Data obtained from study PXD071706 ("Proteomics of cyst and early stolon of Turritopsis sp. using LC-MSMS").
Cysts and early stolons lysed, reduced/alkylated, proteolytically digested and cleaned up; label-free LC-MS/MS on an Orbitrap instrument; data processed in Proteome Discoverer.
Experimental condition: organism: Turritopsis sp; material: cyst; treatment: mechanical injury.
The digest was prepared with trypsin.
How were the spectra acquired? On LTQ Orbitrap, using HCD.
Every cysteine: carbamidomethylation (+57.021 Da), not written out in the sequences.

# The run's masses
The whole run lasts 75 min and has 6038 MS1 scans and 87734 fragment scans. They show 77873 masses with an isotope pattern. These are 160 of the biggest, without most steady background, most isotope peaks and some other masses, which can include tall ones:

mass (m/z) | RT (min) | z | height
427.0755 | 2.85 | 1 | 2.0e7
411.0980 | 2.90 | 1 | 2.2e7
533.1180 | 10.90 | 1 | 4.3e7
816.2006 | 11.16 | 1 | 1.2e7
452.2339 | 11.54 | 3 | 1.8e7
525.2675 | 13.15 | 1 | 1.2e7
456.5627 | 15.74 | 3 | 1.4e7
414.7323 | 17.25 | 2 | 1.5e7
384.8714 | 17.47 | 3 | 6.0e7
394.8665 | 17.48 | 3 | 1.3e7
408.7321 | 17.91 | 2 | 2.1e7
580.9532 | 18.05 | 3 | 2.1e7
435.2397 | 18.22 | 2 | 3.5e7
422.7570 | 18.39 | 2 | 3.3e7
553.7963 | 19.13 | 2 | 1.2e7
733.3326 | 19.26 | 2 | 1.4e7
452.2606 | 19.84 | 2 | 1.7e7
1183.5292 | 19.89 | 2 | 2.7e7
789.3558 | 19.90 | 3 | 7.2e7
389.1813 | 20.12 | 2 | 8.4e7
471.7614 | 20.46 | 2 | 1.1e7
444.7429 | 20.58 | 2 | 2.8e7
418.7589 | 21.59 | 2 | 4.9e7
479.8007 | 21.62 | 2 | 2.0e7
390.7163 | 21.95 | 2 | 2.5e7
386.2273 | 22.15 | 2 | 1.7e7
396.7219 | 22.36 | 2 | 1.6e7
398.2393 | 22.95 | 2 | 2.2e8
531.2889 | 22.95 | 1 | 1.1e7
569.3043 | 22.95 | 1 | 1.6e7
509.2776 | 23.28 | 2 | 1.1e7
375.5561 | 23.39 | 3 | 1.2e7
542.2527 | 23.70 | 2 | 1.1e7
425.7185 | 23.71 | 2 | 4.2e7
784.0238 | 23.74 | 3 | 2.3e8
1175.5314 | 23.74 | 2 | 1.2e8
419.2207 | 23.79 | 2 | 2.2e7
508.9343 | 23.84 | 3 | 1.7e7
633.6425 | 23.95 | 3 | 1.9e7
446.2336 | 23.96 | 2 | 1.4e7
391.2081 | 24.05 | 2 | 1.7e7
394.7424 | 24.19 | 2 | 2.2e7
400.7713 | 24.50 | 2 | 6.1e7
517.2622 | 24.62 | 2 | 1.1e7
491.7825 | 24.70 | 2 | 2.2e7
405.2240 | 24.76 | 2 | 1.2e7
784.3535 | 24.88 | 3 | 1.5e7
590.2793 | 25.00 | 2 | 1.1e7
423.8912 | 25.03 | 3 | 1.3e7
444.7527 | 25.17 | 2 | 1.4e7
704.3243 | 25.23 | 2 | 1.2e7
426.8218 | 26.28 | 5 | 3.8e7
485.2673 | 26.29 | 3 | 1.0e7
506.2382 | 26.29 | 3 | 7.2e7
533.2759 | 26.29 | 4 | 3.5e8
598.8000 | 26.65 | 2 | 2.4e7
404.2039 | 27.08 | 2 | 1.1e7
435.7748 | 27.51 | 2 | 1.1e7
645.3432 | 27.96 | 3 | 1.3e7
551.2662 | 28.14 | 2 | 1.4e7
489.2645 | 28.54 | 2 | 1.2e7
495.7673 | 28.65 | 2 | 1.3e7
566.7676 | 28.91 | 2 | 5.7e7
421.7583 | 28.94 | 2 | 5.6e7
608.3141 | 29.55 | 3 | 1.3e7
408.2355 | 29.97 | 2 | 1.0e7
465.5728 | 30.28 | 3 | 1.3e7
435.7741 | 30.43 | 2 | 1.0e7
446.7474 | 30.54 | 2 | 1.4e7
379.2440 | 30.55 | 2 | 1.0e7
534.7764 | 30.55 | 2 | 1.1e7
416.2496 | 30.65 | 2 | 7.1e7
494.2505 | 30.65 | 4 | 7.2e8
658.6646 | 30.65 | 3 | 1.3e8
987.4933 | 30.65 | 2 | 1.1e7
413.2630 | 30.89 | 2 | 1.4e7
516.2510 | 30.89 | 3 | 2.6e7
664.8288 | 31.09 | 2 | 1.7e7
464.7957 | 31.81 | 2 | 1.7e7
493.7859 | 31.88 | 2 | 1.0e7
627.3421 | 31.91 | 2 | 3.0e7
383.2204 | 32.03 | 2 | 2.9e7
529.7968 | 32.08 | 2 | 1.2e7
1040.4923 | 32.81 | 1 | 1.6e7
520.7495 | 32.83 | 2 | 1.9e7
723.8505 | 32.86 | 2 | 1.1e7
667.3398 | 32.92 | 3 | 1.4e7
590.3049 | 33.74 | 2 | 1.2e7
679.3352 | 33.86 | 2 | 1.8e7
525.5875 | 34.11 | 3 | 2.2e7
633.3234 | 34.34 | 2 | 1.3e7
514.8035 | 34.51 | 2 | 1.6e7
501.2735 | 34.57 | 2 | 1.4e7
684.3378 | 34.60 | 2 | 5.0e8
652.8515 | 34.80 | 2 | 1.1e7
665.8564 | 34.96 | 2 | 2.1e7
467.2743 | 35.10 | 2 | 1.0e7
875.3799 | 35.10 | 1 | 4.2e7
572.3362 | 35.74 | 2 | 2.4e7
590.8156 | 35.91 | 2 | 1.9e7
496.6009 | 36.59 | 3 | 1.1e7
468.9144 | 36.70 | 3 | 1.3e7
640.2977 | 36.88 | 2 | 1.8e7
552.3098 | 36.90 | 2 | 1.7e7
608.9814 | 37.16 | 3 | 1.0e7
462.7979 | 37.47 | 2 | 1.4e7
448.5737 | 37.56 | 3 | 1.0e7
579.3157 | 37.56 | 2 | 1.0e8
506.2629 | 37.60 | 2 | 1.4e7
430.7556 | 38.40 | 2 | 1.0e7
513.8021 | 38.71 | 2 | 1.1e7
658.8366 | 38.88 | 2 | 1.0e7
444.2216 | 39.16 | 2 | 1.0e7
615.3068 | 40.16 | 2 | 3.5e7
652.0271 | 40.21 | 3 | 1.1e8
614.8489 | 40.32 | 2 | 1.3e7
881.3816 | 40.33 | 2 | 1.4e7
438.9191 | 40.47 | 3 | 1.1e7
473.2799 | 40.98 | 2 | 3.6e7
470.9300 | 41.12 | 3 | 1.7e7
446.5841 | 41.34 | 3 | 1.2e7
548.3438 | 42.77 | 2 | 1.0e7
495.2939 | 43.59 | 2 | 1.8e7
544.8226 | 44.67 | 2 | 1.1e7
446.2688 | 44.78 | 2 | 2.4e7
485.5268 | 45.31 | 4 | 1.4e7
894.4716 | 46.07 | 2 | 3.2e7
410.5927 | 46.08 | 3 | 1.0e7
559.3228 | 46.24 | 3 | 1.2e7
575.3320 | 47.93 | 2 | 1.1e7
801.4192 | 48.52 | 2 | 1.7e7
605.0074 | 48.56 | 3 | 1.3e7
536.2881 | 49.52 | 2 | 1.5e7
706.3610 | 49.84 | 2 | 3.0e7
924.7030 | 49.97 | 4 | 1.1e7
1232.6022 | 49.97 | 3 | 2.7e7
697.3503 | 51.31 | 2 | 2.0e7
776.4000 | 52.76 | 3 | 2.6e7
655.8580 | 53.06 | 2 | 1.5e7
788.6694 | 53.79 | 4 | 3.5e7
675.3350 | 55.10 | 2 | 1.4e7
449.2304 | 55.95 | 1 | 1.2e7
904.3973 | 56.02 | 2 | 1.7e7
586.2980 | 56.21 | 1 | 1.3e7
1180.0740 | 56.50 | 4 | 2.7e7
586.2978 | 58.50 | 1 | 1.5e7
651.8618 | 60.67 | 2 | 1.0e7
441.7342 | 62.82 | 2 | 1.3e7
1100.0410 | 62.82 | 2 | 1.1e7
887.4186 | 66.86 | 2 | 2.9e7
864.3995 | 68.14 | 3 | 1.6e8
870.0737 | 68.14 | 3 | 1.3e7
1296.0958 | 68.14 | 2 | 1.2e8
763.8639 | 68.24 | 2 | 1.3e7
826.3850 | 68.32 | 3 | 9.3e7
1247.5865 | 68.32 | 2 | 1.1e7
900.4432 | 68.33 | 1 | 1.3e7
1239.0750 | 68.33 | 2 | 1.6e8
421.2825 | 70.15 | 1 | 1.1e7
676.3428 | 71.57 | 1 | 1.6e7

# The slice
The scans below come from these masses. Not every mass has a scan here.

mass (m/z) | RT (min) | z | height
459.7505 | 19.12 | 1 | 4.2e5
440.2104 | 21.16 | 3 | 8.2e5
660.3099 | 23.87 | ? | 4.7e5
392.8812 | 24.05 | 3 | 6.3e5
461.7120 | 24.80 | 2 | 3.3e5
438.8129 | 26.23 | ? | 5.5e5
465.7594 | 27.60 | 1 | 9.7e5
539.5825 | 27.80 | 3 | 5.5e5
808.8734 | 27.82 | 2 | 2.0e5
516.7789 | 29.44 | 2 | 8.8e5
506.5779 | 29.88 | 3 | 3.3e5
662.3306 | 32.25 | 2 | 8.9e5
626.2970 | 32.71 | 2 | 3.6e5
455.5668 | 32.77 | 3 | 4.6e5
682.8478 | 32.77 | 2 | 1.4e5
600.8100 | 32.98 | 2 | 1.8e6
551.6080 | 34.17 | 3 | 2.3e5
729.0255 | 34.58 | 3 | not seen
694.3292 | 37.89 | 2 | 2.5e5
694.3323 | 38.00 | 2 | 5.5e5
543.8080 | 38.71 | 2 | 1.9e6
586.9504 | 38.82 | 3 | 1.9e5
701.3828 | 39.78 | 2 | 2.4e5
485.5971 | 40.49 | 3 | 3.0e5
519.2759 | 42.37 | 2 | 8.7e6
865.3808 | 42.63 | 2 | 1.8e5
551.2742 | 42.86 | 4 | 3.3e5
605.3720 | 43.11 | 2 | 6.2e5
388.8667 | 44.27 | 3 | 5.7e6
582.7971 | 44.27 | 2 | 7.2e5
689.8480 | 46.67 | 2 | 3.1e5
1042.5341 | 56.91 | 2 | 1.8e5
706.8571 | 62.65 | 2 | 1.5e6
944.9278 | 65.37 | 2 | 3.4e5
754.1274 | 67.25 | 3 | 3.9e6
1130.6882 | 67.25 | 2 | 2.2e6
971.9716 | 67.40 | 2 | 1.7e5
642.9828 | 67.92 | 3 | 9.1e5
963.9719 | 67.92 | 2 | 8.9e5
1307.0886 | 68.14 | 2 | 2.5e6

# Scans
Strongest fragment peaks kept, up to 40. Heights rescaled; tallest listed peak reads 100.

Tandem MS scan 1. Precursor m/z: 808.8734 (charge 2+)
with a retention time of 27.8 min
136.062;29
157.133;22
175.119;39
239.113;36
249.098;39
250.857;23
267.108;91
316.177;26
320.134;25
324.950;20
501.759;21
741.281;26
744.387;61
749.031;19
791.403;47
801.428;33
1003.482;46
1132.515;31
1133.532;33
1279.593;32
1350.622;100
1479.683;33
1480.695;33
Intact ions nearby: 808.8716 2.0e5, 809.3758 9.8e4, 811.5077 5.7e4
Peak identities: y1 (175.119), y9 (1003.482), y10 (1132.515), y11 (1279.593), y12 (1350.622), y13 (1479.683), b2 (267.108), b2-H2O (249.098), b3-H2O (320.134), a2 (239.113), y13 M+1 (1480.695)
Best candidate: HEAFQ(deam)ADISAQQDR
P(correct): 0.85
Alternative assignments: anything else - 0.15

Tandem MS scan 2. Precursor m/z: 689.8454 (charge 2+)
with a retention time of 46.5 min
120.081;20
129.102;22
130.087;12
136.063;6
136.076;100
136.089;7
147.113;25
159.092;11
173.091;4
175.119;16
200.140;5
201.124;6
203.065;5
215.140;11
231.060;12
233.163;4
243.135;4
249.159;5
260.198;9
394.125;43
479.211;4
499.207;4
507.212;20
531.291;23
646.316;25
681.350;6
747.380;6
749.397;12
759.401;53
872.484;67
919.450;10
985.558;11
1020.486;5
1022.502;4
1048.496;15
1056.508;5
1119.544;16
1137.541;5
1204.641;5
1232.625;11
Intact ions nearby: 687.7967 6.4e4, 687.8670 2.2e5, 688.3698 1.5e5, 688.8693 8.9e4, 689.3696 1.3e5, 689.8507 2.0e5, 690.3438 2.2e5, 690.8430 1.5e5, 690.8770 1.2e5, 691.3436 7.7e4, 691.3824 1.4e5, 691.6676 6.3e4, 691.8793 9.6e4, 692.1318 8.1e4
Peak identities: y1 (175.119), y5 (531.291), y7 (759.401), y8 (872.484), y9 (985.558), b2 (231.060), b3 (394.125), b4 (507.212), a2 (203.065), a4 (479.211), immonium Y (136.076)
Best candidate: DDYIIVEGEVAR
P(correct): 0.99
Alternative assignments: none

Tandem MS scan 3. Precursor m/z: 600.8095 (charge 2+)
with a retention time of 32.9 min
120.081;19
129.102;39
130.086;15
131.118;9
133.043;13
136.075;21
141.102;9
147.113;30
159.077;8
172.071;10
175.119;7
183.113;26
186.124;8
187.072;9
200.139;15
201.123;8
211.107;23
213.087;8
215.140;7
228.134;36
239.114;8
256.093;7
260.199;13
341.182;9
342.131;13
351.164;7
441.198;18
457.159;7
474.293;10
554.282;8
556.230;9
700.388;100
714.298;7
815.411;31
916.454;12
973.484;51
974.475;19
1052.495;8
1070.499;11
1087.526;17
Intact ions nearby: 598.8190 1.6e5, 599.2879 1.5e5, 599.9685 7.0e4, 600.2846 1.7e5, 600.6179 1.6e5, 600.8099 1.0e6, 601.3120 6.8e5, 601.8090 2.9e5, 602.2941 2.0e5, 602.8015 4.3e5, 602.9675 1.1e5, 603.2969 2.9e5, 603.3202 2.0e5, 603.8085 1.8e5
Peak identities: y1 (147.113), y2 (260.199), y4 (474.293), y6 (700.388), y7 (815.411), y8 (916.454), y9 (973.484), y10 (1087.526), b2 (228.134), y1-H2O (129.102), y1-NH3 (130.086), y10-NH3 (1070.499), b2-NH3 (211.107), a2 (200.139), int GT (159.077), int NG (172.071), int DP (213.087), int DPE (342.131), int PEDV (441.198), int DPED (457.159), int PEDVI (554.282)
Best candidate: LNGTDPEDVIK
P(correct): 0.99
Alternative assignments: none

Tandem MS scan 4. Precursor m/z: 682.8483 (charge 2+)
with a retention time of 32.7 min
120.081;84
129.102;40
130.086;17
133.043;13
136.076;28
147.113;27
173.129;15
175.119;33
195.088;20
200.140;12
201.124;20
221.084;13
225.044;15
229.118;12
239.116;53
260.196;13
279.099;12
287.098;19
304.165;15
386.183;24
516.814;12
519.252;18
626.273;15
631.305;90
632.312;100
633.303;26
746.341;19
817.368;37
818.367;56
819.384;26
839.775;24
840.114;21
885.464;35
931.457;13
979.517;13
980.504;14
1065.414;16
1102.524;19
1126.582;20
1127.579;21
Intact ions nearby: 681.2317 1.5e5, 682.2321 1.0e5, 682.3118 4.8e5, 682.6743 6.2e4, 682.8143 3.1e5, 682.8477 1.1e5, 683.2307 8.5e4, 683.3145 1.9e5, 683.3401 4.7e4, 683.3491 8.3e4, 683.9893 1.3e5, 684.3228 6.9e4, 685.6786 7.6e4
Peak identities: y1 (147.113), y9 (979.517), y10 (1126.582), y11^2+ (632.312), b2 (239.116), b3 (386.183), y1-H2O (129.102), y1-NH3 (130.086), immonium F (120.081), y10 M+1 (1127.579)
Best candidate: THFVAEGEVTFK
P(correct): 0.90
Alternative assignments: none

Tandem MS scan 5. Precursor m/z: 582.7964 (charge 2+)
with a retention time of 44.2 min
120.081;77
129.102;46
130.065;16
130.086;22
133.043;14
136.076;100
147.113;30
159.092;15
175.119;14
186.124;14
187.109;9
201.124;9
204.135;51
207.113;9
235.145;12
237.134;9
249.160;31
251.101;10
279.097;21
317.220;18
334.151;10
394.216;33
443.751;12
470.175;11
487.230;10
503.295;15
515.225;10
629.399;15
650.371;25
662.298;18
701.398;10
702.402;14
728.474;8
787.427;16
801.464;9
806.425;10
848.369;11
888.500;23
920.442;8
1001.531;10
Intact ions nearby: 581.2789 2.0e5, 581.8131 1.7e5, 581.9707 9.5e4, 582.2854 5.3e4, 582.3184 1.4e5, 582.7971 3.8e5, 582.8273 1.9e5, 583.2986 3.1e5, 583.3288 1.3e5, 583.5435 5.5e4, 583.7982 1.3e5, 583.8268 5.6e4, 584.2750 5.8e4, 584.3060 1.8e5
Peak identities: y1 (147.113), y2 (204.135), y3 (317.220), y4 (503.295), y5 (650.371), y6 (787.427), y6^2+ (394.216), y7^2+ (443.751), y8 (1001.531), b2 (279.097), b4 (515.225), b5 (662.298), b6 (848.369), y1-H2O (129.102), y1-NH3 (130.086), y2-H2O (186.124), y2-NH3 (187.109), a2 (251.101), a4 (487.230), int VH (237.134), immonium F (120.081), immonium Y (136.076), immonium W (159.092)
Best candidate: YDVHFWIGK
P(correct): 0.99
Alternative assignments: none

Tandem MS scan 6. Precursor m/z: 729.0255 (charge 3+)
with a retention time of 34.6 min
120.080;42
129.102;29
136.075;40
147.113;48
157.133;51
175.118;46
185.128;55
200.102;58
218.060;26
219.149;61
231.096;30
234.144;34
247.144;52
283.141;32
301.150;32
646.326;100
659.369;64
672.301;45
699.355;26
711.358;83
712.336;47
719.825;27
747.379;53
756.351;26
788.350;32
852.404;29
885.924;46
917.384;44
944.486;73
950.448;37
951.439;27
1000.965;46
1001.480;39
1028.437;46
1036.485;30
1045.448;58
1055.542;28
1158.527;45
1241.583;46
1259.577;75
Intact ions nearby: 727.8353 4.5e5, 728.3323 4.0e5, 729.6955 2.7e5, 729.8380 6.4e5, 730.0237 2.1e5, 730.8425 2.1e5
Peak identities: y1 (147.113), y2 (234.144), y13^2+ (699.355), y16^2+ (885.924), y17^2+ (950.448), y18^2+ (1000.965), y19^2+ (1036.485), b2 (185.128), y1-H2O (129.102), a2 (157.133)
Best candidate: IATEGCRPPMTPGMPNQLSK
P(correct): 0.90
Alternative assignments: none

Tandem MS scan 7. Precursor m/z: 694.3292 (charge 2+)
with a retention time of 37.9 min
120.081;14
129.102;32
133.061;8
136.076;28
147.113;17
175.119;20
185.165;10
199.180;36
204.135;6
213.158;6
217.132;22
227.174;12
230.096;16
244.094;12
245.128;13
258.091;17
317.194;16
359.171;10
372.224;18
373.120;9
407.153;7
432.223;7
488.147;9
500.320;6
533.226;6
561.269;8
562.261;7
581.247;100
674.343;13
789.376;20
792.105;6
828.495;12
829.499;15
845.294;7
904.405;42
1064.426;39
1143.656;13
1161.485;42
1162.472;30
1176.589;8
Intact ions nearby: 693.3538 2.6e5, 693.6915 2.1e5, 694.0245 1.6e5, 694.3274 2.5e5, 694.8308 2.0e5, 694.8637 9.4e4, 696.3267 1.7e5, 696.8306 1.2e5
Peak identities: no assignments
Best candidate: no confident match

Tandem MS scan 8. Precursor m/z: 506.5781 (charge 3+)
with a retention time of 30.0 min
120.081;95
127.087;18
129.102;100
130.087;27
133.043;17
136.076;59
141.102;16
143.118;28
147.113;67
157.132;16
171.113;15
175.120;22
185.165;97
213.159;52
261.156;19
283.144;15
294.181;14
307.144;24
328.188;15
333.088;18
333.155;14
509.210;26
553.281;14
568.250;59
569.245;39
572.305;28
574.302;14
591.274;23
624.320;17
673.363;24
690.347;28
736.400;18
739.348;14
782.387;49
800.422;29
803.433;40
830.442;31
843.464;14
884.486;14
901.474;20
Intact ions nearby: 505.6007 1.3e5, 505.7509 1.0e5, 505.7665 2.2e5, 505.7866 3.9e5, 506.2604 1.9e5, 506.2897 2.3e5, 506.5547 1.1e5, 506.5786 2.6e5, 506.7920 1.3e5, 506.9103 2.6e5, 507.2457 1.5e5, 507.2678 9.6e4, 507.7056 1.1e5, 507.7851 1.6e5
Peak identities: y1 (147.113), y2 (294.181), y5 (553.281), y6 (624.320), y8 (782.387), b6 (568.250), b7^2+ (333.155), y1-H2O (129.102), y1-NH3 (130.087), immonium F (120.081)
Best candidate: SAHGTNPASAAMAGFK
P(correct): 0.90
Alternative assignments: none

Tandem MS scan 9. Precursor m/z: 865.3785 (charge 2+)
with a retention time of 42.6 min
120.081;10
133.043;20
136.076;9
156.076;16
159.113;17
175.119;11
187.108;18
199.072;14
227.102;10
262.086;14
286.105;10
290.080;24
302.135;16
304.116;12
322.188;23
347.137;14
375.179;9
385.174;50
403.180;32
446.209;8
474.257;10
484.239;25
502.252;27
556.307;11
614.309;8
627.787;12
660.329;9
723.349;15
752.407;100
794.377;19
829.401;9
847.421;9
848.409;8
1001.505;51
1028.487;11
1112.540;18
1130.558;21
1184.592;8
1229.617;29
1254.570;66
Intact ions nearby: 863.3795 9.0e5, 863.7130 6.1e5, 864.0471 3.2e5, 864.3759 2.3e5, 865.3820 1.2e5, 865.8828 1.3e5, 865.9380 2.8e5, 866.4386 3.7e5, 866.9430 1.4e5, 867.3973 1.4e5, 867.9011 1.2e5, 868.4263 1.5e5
Peak identities: y1 (175.119), y2 (322.188), y6 (723.349), y7 (794.377), y9 (1028.487), y11 (1254.570), y11^2+ (627.787), b2 (187.108), b3 (347.137), a2 (159.113), immonium F (120.081), immonium C(cam) (133.043)
Best candidate: SVCEPESFANATDFR
P(correct): 0.99
Alternative assignments: none

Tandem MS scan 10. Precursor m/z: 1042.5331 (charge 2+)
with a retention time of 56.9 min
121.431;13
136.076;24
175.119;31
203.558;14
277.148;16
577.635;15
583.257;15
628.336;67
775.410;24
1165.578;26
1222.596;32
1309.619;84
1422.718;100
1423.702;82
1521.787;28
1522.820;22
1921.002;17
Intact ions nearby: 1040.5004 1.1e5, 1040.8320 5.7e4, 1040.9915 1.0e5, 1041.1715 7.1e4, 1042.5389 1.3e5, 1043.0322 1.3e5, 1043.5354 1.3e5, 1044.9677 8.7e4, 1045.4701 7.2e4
Peak identities: y1 (175.119), y6 (628.336), y7 (775.410), y11 (1165.578), y12 (1222.596), y13 (1309.619), y14 (1422.718), y15 (1521.787), immonium Y (136.076)
Best candidate: LYANTVLSGGTTMFPGIADR
P(correct): 0.90
Alternative assignments: none

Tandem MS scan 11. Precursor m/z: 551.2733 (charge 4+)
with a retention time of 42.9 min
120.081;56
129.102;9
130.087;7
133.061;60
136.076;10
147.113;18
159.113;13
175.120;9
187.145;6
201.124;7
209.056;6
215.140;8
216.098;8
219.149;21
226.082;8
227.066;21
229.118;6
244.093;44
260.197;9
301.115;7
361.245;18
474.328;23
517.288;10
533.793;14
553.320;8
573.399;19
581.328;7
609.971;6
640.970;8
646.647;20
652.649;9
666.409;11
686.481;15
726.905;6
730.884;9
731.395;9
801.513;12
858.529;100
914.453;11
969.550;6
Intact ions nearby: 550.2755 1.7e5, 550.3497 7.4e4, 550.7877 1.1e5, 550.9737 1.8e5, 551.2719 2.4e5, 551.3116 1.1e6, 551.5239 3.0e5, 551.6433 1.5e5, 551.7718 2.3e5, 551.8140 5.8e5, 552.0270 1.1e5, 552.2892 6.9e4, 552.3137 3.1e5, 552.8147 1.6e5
Peak identities: y1 (175.120), y12^2+ (730.884), y17^3+ (652.649), a2 (219.149), immonium F (120.081)
Best candidate: FVEGGDHGNREDFINNLIR
P(correct): 0.25
Alternative assignments: EDSDTSNQEKPEGTAKPQIK - 0.15; anything else - 0.60
More than one peptide fits the precursor and some of the fragments.

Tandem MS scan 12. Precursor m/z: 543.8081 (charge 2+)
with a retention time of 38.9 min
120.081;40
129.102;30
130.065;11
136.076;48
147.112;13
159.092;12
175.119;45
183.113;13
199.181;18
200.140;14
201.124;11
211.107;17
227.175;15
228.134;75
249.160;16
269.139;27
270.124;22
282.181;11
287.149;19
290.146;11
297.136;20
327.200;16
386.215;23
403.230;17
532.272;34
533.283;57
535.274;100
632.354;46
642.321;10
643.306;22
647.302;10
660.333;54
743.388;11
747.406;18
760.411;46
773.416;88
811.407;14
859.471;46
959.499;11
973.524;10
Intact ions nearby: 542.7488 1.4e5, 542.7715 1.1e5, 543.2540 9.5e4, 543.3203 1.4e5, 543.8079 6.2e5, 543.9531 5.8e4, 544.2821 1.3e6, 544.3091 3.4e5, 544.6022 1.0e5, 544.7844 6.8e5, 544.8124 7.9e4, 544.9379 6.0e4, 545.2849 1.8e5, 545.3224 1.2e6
Peak identities: y1 (175.119), y4 (386.215), y5 (533.283), y6 (632.354), y7 (760.411), y8 (859.471), y9 (973.524), b2 (228.134), b3 (327.200), y7-NH3 (743.388), b2-NH3 (211.107), a2 (200.140), immonium F (120.081)
Best candidate: INVQVFGPGR
P(correct): 0.99
Alternative assignments: none

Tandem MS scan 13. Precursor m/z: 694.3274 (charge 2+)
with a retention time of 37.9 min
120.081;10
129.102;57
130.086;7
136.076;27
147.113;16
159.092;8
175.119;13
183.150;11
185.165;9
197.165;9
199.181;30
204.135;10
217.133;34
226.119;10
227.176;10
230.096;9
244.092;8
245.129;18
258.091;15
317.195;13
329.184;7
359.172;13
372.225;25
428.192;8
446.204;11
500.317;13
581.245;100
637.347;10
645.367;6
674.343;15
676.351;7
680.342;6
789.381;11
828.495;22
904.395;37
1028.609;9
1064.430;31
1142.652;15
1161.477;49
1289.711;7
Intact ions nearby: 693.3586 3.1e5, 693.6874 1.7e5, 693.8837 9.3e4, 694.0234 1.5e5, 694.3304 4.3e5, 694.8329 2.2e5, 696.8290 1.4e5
Peak identities: no assignments
Best candidate: no peptide assigned

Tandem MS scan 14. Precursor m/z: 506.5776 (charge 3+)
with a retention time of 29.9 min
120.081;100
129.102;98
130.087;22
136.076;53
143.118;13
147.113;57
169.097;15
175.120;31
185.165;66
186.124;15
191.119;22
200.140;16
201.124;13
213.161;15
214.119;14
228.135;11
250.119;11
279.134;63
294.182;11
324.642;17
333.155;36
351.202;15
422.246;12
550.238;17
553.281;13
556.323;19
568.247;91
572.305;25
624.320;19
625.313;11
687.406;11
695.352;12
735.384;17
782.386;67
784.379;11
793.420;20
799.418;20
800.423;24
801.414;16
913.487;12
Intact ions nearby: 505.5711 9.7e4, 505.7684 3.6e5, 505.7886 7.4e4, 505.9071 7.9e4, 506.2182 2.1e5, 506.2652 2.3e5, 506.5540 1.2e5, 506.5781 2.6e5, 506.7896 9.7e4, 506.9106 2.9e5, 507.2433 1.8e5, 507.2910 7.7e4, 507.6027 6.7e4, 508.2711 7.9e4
Same precursor as scan 8 and at about the same time. Shared peaks include scan 8's b6, b7^2+, y1, y2, y5, y6 and y8.
Peak identities: y1 (147.113), y2 (294.182), y3 (351.202), y4 (422.246), y5 (553.281), y6 (624.320), y7 (695.352), y8 (782.386), b6 (568.247), b7^2+ (333.155), y1-H2O (129.102), y1-NH3 (130.087), b6-H2O (550.238), b7-NH3^2+ (324.642), int PA (169.097), immonium F (120.081)
Best candidate: SAHGTNPASAAMAGFK
P(correct): 0.99
Alternative assignments: none

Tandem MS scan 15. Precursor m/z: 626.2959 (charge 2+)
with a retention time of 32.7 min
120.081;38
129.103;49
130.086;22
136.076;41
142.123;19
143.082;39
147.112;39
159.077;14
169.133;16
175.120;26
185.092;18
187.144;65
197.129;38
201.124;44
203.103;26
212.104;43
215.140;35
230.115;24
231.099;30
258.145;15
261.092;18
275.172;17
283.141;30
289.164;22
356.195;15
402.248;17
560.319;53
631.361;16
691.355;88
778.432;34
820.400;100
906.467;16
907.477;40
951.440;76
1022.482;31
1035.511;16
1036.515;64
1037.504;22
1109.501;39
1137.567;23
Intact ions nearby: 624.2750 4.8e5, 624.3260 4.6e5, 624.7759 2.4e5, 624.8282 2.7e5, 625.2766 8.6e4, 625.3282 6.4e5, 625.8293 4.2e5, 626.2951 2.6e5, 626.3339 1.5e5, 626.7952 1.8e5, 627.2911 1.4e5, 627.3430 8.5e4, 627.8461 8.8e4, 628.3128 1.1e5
Peak identities: y1 (175.120), y3 (289.164), y4 (402.248), y6 (560.319), y7 (691.355), y8 (820.400), y9 (951.440), y10 (1022.482), y11 (1109.501), b2 (143.082), b3 (230.115), b3-H2O (212.104), b4-H2O (283.141), int AS (159.077), int ME (261.092)
Best candidate: AASAMEMSAIGGR
P(correct): 0.99
Alternative assignments: none

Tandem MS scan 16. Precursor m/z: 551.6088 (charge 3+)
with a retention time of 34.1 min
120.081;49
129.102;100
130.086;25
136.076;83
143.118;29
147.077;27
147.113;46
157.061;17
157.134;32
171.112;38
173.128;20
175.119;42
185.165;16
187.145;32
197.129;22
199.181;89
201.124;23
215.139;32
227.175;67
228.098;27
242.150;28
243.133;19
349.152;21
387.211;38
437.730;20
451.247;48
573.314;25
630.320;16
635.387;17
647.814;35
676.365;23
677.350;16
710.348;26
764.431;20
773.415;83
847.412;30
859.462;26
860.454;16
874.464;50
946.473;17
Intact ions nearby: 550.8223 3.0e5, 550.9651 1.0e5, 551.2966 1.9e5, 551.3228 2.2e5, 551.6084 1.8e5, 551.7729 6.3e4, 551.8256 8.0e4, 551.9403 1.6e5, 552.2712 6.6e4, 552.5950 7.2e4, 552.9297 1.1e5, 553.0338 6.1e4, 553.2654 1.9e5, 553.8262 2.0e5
Peak identities: y1 (147.113), y7 (710.348), y8 (847.412), y9 (946.473), y12^2+ (647.814), y1-H2O (129.102), y1-NH3 (130.086), b2-H2O (157.061), b3-H2O (228.098), a2 (147.077), int YNA (349.152), immonium F (120.081), immonium Y (136.076)
Best candidate: SSAIYNAVHGNFSGTK
P(correct): 0.90
Alternative assignments: none

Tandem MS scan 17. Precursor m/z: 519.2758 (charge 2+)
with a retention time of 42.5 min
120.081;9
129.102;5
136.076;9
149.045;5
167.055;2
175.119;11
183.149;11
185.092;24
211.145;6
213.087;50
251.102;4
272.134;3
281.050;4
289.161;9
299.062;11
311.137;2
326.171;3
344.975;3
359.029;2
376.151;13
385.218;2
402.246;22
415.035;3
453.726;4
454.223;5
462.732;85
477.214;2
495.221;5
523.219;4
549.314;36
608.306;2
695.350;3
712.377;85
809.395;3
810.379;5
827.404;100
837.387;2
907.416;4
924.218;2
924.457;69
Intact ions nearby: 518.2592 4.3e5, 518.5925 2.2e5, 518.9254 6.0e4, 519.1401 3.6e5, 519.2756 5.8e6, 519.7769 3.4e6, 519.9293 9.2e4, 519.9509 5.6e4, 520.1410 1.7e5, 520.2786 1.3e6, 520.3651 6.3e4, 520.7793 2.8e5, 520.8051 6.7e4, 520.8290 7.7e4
Peak identities: y1 (175.119), y2 (289.161), y3 (402.246), y4 (549.314), y5 (712.377), y6 (827.404), y7 (924.457), y7^2+ (462.732), b2 (211.145), b3 (326.171), y2-NH3 (272.134), y3-NH3 (385.218), y5-NH3 (695.350), y6-H2O (809.395), y6-NH3 (810.379), y7-H2O^2+ (453.726), y7-NH3^2+ (454.223), a2 (183.149), int PD-CO (185.092), int PD (213.087), int YF (311.137), int PDY (376.151), int PDYF (523.219), immonium F (120.081), immonium Y (136.076)
Best candidate: IPDYFLNR
P(correct): 0.99
Alternative assignments: none

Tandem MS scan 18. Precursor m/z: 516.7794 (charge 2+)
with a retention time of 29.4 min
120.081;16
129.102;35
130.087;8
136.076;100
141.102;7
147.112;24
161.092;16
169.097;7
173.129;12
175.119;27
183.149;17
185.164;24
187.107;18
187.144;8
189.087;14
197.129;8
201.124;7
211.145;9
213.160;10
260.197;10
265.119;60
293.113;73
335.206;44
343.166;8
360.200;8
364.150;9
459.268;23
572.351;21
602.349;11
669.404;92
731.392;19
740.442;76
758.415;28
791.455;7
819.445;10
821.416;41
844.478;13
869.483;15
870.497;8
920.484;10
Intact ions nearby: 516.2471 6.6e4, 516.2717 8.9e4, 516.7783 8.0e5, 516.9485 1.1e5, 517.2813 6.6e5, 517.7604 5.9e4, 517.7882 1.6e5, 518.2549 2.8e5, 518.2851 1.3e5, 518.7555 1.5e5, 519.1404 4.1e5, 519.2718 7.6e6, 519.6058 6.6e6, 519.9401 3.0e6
Peak identities: y1 (175.119), y3 (360.200), y4 (459.268), y5 (572.351), y6 (669.404), y6^2+ (335.206), y7 (740.442), y8 (869.483), b2 (293.113), b3 (364.150), a2 (265.119), int AP-CO (141.102), int AP (169.097), int PI-CO (183.149), int IV-CO (185.164), int PI (211.145), int IV (213.160), immonium Y (136.076)
Best candidate: YEAPIVNAR
P(correct): 0.50
Alternative assignments: YEAPLVNAR - 0.50
The sequence fits with Ile and with Leu.

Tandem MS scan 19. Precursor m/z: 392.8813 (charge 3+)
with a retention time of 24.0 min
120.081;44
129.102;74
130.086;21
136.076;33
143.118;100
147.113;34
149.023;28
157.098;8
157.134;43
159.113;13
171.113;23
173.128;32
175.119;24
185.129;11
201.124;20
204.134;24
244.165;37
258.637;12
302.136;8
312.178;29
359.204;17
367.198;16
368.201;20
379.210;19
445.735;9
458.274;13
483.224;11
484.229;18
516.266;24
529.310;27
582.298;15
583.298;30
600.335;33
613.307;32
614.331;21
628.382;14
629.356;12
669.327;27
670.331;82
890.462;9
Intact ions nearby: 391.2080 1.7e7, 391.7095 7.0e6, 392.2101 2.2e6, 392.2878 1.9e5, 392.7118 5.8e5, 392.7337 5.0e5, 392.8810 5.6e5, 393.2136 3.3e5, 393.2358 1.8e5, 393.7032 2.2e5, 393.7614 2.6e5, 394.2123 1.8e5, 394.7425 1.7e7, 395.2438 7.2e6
Peak identities: y1 (175.119), y3 (379.210), y4 (516.266), y4^2+ (258.637), y5 (629.356), y8 (890.462), y8^2+ (445.735), immonium F (120.081)
Best candidate: KSAGGFIHGFR
P(correct): 0.90
Alternative assignments: none

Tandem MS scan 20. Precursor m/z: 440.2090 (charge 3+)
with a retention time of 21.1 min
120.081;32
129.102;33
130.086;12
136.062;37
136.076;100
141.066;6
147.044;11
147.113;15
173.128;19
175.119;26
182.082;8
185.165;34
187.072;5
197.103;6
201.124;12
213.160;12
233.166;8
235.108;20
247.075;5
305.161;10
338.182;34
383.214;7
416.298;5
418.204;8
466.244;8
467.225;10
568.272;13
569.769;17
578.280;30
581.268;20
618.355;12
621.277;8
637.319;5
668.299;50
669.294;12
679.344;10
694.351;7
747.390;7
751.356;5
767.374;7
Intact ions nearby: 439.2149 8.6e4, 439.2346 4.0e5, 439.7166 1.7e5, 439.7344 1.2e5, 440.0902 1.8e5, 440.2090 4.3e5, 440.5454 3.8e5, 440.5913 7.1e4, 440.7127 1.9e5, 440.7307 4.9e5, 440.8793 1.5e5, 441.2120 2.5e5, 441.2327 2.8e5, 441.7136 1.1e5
Peak identities: no assignments
Best candidate: no confident match

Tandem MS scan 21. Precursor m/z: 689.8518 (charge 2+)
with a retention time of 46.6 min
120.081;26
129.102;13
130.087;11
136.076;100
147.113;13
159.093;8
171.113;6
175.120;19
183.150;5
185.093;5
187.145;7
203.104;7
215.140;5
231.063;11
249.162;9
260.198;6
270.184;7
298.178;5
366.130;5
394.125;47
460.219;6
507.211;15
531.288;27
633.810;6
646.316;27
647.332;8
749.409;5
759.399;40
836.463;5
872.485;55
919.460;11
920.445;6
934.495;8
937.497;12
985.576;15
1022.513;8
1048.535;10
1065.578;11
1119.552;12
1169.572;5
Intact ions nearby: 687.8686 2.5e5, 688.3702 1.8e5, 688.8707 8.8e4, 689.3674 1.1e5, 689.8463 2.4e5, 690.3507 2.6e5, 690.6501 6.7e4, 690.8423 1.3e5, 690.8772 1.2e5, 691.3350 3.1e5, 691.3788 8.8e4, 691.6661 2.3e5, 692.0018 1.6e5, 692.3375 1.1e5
Same precursor as scan 2 and at about the same time. Recurring here: that scan's b2, b3, b4, y1, y5, y7, y8 and y9.
Peak identities: y1 (175.120), y5 (531.288), y7 (759.399), y8 (872.485), y9 (985.576), b2 (231.063), b3 (394.125), b4 (507.211), a3 (366.130), int VA (171.113), immonium Y (136.076)
Best candidate: DDYIIVEGEVAR
P(correct): 0.99
Alternative assignments: none

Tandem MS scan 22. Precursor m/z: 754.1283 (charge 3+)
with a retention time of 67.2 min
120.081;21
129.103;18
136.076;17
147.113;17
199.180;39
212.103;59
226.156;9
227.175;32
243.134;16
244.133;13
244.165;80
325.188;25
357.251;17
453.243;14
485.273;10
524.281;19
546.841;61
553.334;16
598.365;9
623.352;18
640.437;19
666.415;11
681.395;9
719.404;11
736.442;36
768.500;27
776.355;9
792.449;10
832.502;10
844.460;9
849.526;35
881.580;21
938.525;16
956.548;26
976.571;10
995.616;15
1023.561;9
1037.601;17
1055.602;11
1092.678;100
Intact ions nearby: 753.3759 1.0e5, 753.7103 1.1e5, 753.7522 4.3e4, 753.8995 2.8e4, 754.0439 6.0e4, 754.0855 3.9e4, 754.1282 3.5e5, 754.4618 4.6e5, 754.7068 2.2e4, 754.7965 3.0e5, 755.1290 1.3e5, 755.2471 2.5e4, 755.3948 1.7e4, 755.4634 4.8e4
Peak identities: y1 (147.113), y2 (244.165), y3 (357.251), y6 (640.437), y7 (768.500), y8 (881.580), y9 (995.616), y10 (1092.678), y10^2+ (546.841), b2 (227.175), b11 (956.548), b12 (1055.602), y1-H2O (129.103), y2-H2O (226.156), b6-H2O (553.334), b7-H2O (666.415), b11-H2O (938.525), b12-H2O (1037.601), a2 (199.180), int PN (212.103), int LPN (325.188), int PNIQ (453.243), int PNIQA (524.281), int PNIQAV (623.352)
Best candidate: LLSGVTIASGGVLPNIQAVLLPK
P(correct): 0.99
Alternative assignments: none

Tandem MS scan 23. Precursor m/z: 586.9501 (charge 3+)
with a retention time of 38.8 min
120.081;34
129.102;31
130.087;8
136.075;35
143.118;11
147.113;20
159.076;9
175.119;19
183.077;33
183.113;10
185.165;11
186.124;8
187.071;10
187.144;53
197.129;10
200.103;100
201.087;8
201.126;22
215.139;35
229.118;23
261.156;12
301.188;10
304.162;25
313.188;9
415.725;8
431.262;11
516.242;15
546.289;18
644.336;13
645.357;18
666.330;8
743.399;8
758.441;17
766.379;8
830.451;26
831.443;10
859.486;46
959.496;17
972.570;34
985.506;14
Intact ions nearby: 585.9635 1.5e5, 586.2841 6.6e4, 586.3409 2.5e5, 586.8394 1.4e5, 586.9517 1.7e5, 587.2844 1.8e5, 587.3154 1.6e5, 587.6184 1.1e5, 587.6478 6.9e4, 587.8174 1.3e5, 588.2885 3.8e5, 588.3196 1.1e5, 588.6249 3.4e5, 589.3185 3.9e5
Peak identities: y1 (175.119), y2 (304.162), y4 (516.242), y5 (644.336), y6 (743.399), y8 (985.506), b2 (229.118), a2 (201.126)
Best candidate: LDAEDMVNQVKPDER
P(correct): 0.99
Alternative assignments: none

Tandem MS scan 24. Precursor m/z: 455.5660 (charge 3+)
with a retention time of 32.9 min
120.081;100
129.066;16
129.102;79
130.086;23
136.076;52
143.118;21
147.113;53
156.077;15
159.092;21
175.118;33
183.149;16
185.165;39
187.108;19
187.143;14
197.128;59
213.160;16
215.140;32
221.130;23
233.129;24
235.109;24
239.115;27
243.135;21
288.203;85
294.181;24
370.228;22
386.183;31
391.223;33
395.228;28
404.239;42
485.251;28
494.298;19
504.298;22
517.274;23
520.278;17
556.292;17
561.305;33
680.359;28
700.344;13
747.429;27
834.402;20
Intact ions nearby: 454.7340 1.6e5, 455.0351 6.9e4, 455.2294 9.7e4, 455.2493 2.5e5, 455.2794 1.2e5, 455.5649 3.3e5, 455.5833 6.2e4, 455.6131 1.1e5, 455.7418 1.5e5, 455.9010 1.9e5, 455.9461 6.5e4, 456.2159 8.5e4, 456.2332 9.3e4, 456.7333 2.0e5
The same neutral mass as scan 4, at another charge and at about the same time. Recurring here: scan 4's b2, b3 and y1.
Peak identities: y1 (147.113), y2 (294.181), y3 (395.228), y4 (494.298), y6 (680.359), b2 (239.115), b3 (386.183), b4 (485.251), b5 (556.292), y1-H2O (129.102), y1-NH3 (130.086), immonium F (120.081)
Best candidate: THFVAEGEVTFK
P(correct): 0.99
Alternative assignments: none

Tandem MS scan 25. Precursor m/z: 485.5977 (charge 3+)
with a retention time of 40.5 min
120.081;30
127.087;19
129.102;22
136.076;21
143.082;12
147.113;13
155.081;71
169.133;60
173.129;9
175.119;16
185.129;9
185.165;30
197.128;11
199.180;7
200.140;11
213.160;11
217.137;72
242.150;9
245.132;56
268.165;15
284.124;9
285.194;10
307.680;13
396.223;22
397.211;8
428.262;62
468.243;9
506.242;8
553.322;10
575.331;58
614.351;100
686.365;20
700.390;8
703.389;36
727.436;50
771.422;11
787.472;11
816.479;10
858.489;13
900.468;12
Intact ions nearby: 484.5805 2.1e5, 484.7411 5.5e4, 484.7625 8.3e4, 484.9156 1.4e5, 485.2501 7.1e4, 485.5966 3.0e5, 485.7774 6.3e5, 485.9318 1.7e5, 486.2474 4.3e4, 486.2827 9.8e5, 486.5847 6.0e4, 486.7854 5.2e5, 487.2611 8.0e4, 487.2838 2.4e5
Peak identities: y1 (175.119), y5 (553.322), y6 (700.390), y7 (771.422), y8 (900.468), b2 (213.160), a2 (185.165), immonium F (120.081)
Best candidate: LVAAAEEAFGHIAR
P(correct): 0.90
Alternative assignments: none

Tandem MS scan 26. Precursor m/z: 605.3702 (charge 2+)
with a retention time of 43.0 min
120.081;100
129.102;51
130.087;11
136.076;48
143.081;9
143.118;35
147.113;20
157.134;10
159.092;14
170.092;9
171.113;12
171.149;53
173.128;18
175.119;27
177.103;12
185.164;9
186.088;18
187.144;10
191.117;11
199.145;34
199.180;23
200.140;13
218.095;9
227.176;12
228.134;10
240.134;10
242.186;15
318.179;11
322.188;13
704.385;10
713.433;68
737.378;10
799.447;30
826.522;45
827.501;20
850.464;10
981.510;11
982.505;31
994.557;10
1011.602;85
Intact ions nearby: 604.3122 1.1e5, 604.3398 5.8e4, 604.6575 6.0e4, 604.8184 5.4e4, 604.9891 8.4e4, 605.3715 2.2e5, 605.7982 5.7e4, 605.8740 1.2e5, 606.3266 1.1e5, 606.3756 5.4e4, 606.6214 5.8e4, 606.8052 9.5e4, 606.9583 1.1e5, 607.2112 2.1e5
Peak identities: y1 (175.119), y7 (713.433), y8 (826.522), y10 (1011.602), b2 (199.145), y10-NH3 (994.557), a2 (171.149)
Best candidate: VVGQLGTILGPR
P(correct): 0.90
Alternative assignments: none

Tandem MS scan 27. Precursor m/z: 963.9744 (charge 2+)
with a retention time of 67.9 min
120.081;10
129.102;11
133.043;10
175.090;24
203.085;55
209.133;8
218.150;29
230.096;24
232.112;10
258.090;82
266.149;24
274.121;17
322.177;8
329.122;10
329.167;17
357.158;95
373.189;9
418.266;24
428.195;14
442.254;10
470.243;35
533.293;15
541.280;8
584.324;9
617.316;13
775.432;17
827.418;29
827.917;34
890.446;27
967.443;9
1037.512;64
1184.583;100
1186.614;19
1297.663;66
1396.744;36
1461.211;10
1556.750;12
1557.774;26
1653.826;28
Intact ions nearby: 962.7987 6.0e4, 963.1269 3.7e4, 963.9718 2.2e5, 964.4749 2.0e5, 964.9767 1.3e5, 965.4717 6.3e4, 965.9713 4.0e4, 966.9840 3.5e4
Peak identities: y2 (218.150), y4 (418.266), y5 (533.293), y7 (775.432), y8 (890.446), y10 (1184.583), y11 (1297.663), y12 (1396.744), y13 (1556.750), y14 (1653.826), y14^2+ (827.418), b2 (203.085), b3 (274.121), b9 (1037.512), y1-H2O (129.102), a2 (175.090), int PC-CO (230.096), int PC (258.090), int PCV (357.158), int CVL (373.189), int APCV (428.195), int PCVL (470.243), int PCVLF (617.316), immonium F (120.081), immonium C(cam) (133.043), y14^2+ M+1 (827.917)
Best candidate: MAAPCVLFFDELDSIAK
P(correct): 0.99
Alternative assignments: none

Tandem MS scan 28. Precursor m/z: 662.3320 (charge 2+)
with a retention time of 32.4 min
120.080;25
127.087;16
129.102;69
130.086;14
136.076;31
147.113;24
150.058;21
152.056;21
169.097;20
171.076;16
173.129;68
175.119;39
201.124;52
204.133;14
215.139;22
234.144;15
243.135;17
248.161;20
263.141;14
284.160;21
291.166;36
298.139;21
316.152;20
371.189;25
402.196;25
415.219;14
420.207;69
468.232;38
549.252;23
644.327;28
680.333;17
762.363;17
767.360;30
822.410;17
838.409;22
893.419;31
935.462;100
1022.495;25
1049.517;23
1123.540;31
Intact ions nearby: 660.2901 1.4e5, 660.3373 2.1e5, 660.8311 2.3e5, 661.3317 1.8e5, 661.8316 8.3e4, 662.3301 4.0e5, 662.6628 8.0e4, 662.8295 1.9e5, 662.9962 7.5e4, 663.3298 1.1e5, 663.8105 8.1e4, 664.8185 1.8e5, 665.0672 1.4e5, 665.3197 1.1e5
Peak identities: y1 (175.119), y5 (680.333), y7 (838.409), y8 (935.462), y8^2+ (468.232), y9 (1022.495), y10 (1123.540), b2 (201.124), b7 (644.327), b3-H2O (284.160), b4-H2O (371.189), a2 (173.129), int PA (169.097), int LT (215.139), immonium Y (136.076)
Best candidate: SLTSPASYENVR
P(correct): 0.99
Alternative assignments: none

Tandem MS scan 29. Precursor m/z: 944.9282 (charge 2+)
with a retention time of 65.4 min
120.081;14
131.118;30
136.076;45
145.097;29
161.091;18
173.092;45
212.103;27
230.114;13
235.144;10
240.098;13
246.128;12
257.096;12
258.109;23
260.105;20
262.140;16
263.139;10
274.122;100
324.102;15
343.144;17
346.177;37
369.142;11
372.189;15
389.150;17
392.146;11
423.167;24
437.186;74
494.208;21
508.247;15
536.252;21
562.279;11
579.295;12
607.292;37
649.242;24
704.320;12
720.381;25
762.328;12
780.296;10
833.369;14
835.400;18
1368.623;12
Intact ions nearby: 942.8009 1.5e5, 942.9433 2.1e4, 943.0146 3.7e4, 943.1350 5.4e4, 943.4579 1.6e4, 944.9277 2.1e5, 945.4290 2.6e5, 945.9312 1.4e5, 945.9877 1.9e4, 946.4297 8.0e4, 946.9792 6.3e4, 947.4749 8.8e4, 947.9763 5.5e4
Peak identities: y2 (161.091), y3 (262.140), b2 (274.122), b3 (437.186), b4 (536.252), b5 (607.292), b6 (720.381), b7 (835.400), b11 (1368.623), y4-H2O (372.189), a2 (246.128), a5 (579.295), int TA-CO (145.097), int TA (173.092), int QT-H2O (212.103), int QT (230.114), int YV-CO (235.144), int EQ-H2O (240.098), int EQ (258.109), int MQ (260.105), int YV (263.139), int CY (324.102), int QEM (389.150), int DFE (392.146), int CYV (423.167), int CYVA (494.208), immonium F (120.081), immonium Y (136.076)
Best candidate: LCYVALDFEQEMQTAA
P(correct): 0.99
Alternative assignments: none

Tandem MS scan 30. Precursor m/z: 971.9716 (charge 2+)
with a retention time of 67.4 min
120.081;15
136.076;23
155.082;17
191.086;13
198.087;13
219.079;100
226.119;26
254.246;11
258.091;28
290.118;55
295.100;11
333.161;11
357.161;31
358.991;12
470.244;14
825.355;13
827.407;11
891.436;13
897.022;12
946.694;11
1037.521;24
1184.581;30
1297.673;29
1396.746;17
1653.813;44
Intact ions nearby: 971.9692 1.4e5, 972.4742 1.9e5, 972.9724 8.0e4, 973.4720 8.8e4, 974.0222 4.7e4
Against scan 27, the neutral mass is about 15.99 Da heavier. Shared peaks include scan 27's y10, y11, y12, y14 and y14^2+. Moved by the same mass: that scan's b2 to 219.079, b3 to 290.118.
Peak identities: y9 (1037.521), y10 (1184.581), y11 (1297.673), y12 (1396.746), y14 (1653.813), y14^2+ (827.407), b2 (219.079), b3 (290.118), b2-CH4SO (155.082), b3-CH4SO (226.119), a2 (191.086), int PC (258.091), int PCV (357.161), int PCVL (470.244), immonium F (120.081)
Best candidate: M(ox)AAPCVLFFDELDSIAK
P(correct): 0.90
Alternative assignments: none

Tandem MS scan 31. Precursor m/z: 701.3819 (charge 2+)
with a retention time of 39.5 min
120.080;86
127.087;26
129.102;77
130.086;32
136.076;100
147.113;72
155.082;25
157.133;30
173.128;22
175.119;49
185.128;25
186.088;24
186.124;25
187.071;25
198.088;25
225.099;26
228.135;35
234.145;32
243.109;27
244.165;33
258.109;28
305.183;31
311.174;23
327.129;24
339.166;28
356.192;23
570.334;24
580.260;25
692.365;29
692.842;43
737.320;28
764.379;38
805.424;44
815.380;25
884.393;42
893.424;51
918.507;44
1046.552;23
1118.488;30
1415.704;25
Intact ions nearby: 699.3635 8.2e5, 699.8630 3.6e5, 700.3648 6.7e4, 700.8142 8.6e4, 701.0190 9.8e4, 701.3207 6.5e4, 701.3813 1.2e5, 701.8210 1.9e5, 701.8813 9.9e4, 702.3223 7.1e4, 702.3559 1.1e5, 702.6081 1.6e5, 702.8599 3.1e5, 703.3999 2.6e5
Peak identities: y1 (147.113), y2 (234.145), y3 (305.183), y7 (805.424), y8 (918.507), b2 (243.109), b3 (356.192), y1-H2O (129.102), y1-NH3 (130.086), b2-H2O (225.099), b3-NH3 (339.166)
Best candidate: QNLQICVQIASK
P(correct): 0.99
Alternative assignments: none

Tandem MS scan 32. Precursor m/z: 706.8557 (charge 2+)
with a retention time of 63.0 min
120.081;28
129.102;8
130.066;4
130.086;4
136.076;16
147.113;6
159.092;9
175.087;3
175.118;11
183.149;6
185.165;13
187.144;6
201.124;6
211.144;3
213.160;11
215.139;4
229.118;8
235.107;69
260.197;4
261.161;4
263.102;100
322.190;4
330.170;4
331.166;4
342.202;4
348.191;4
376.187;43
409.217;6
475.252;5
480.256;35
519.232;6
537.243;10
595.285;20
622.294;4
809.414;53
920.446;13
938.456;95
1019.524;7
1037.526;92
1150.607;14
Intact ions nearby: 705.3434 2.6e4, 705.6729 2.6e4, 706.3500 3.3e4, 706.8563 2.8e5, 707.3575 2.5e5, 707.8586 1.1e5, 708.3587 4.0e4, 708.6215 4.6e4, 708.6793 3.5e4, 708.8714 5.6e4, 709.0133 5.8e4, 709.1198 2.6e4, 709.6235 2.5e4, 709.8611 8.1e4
Peak identities: y1 (175.118), y2 (322.190), y3 (409.217), y4 (480.256), y5 (595.285), y9 (1037.526), y10 (1150.607), b2 (263.102), b3 (376.187), y9-H2O (1019.524), a2 (235.107), a3 (348.191), int SL (201.124), int LD (229.118), int FI (261.161), immonium F (120.081)
Best candidate: DFIIESLDASFR
P(correct): 0.95
Alternative assignments: none

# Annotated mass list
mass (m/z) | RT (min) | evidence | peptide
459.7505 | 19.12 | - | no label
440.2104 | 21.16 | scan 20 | no label
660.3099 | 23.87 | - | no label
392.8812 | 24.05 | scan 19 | KSAGGFIHGFR
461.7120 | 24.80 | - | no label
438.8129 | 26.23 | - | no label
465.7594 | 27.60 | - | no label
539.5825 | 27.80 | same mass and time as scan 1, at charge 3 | HEAFQ(deam)ADISAQQDR
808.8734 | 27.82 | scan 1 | HEAFQ(deam)ADISAQQDR
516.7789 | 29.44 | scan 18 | YEAPIVNAR (I or L uncertain)
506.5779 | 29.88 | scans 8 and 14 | SAHGTNPASAAMAGFK
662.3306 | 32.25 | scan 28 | SLTSPASYENVR
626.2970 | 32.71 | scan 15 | AASAMEMSAIGGR
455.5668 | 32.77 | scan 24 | THFVAEGEVTFK
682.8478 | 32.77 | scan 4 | THFVAEGEVTFK
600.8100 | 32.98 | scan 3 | LNGTDPEDVIK
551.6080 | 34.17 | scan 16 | SSAIYNAVHGNFSGTK
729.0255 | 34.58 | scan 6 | IATEGCRPPMTPGMPNQLSK
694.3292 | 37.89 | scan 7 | no label
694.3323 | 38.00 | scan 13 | no label
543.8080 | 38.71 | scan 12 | INVQVFGPGR
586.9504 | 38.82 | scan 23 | LDAEDMVNQVKPDER
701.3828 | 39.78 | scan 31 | QNLQICVQIASK
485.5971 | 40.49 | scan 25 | LVAAAEEAFGHIAR
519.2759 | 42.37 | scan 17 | IPDYFLNR
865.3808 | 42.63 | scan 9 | SVCEPESFANATDFR
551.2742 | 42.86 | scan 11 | FVEGGDHGNREDFINNLIR (only a guess)
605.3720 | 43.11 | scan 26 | VVGQLGTILGPR
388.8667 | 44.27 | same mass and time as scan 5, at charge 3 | YDVHFWIGK
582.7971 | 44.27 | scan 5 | YDVHFWIGK
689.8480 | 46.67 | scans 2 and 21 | DDYIIVEGEVAR
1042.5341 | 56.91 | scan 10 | LYANTVLSGGTTMFPGIADR
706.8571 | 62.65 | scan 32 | DFIIESLDASFR
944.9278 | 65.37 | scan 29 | LCYVALDFEQEMQTAA
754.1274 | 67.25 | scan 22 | LLSGVTIASGGVLPNIQAVLLPK
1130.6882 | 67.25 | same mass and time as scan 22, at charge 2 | LLSGVTIASGGVLPNIQAVLLPK
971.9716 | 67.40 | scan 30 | M(ox)AAPCVLFFDELDSIAK
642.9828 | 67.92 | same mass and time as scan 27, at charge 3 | MAAPCVLFFDELDSIAK
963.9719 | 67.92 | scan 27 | MAAPCVLFFDELDSIAK
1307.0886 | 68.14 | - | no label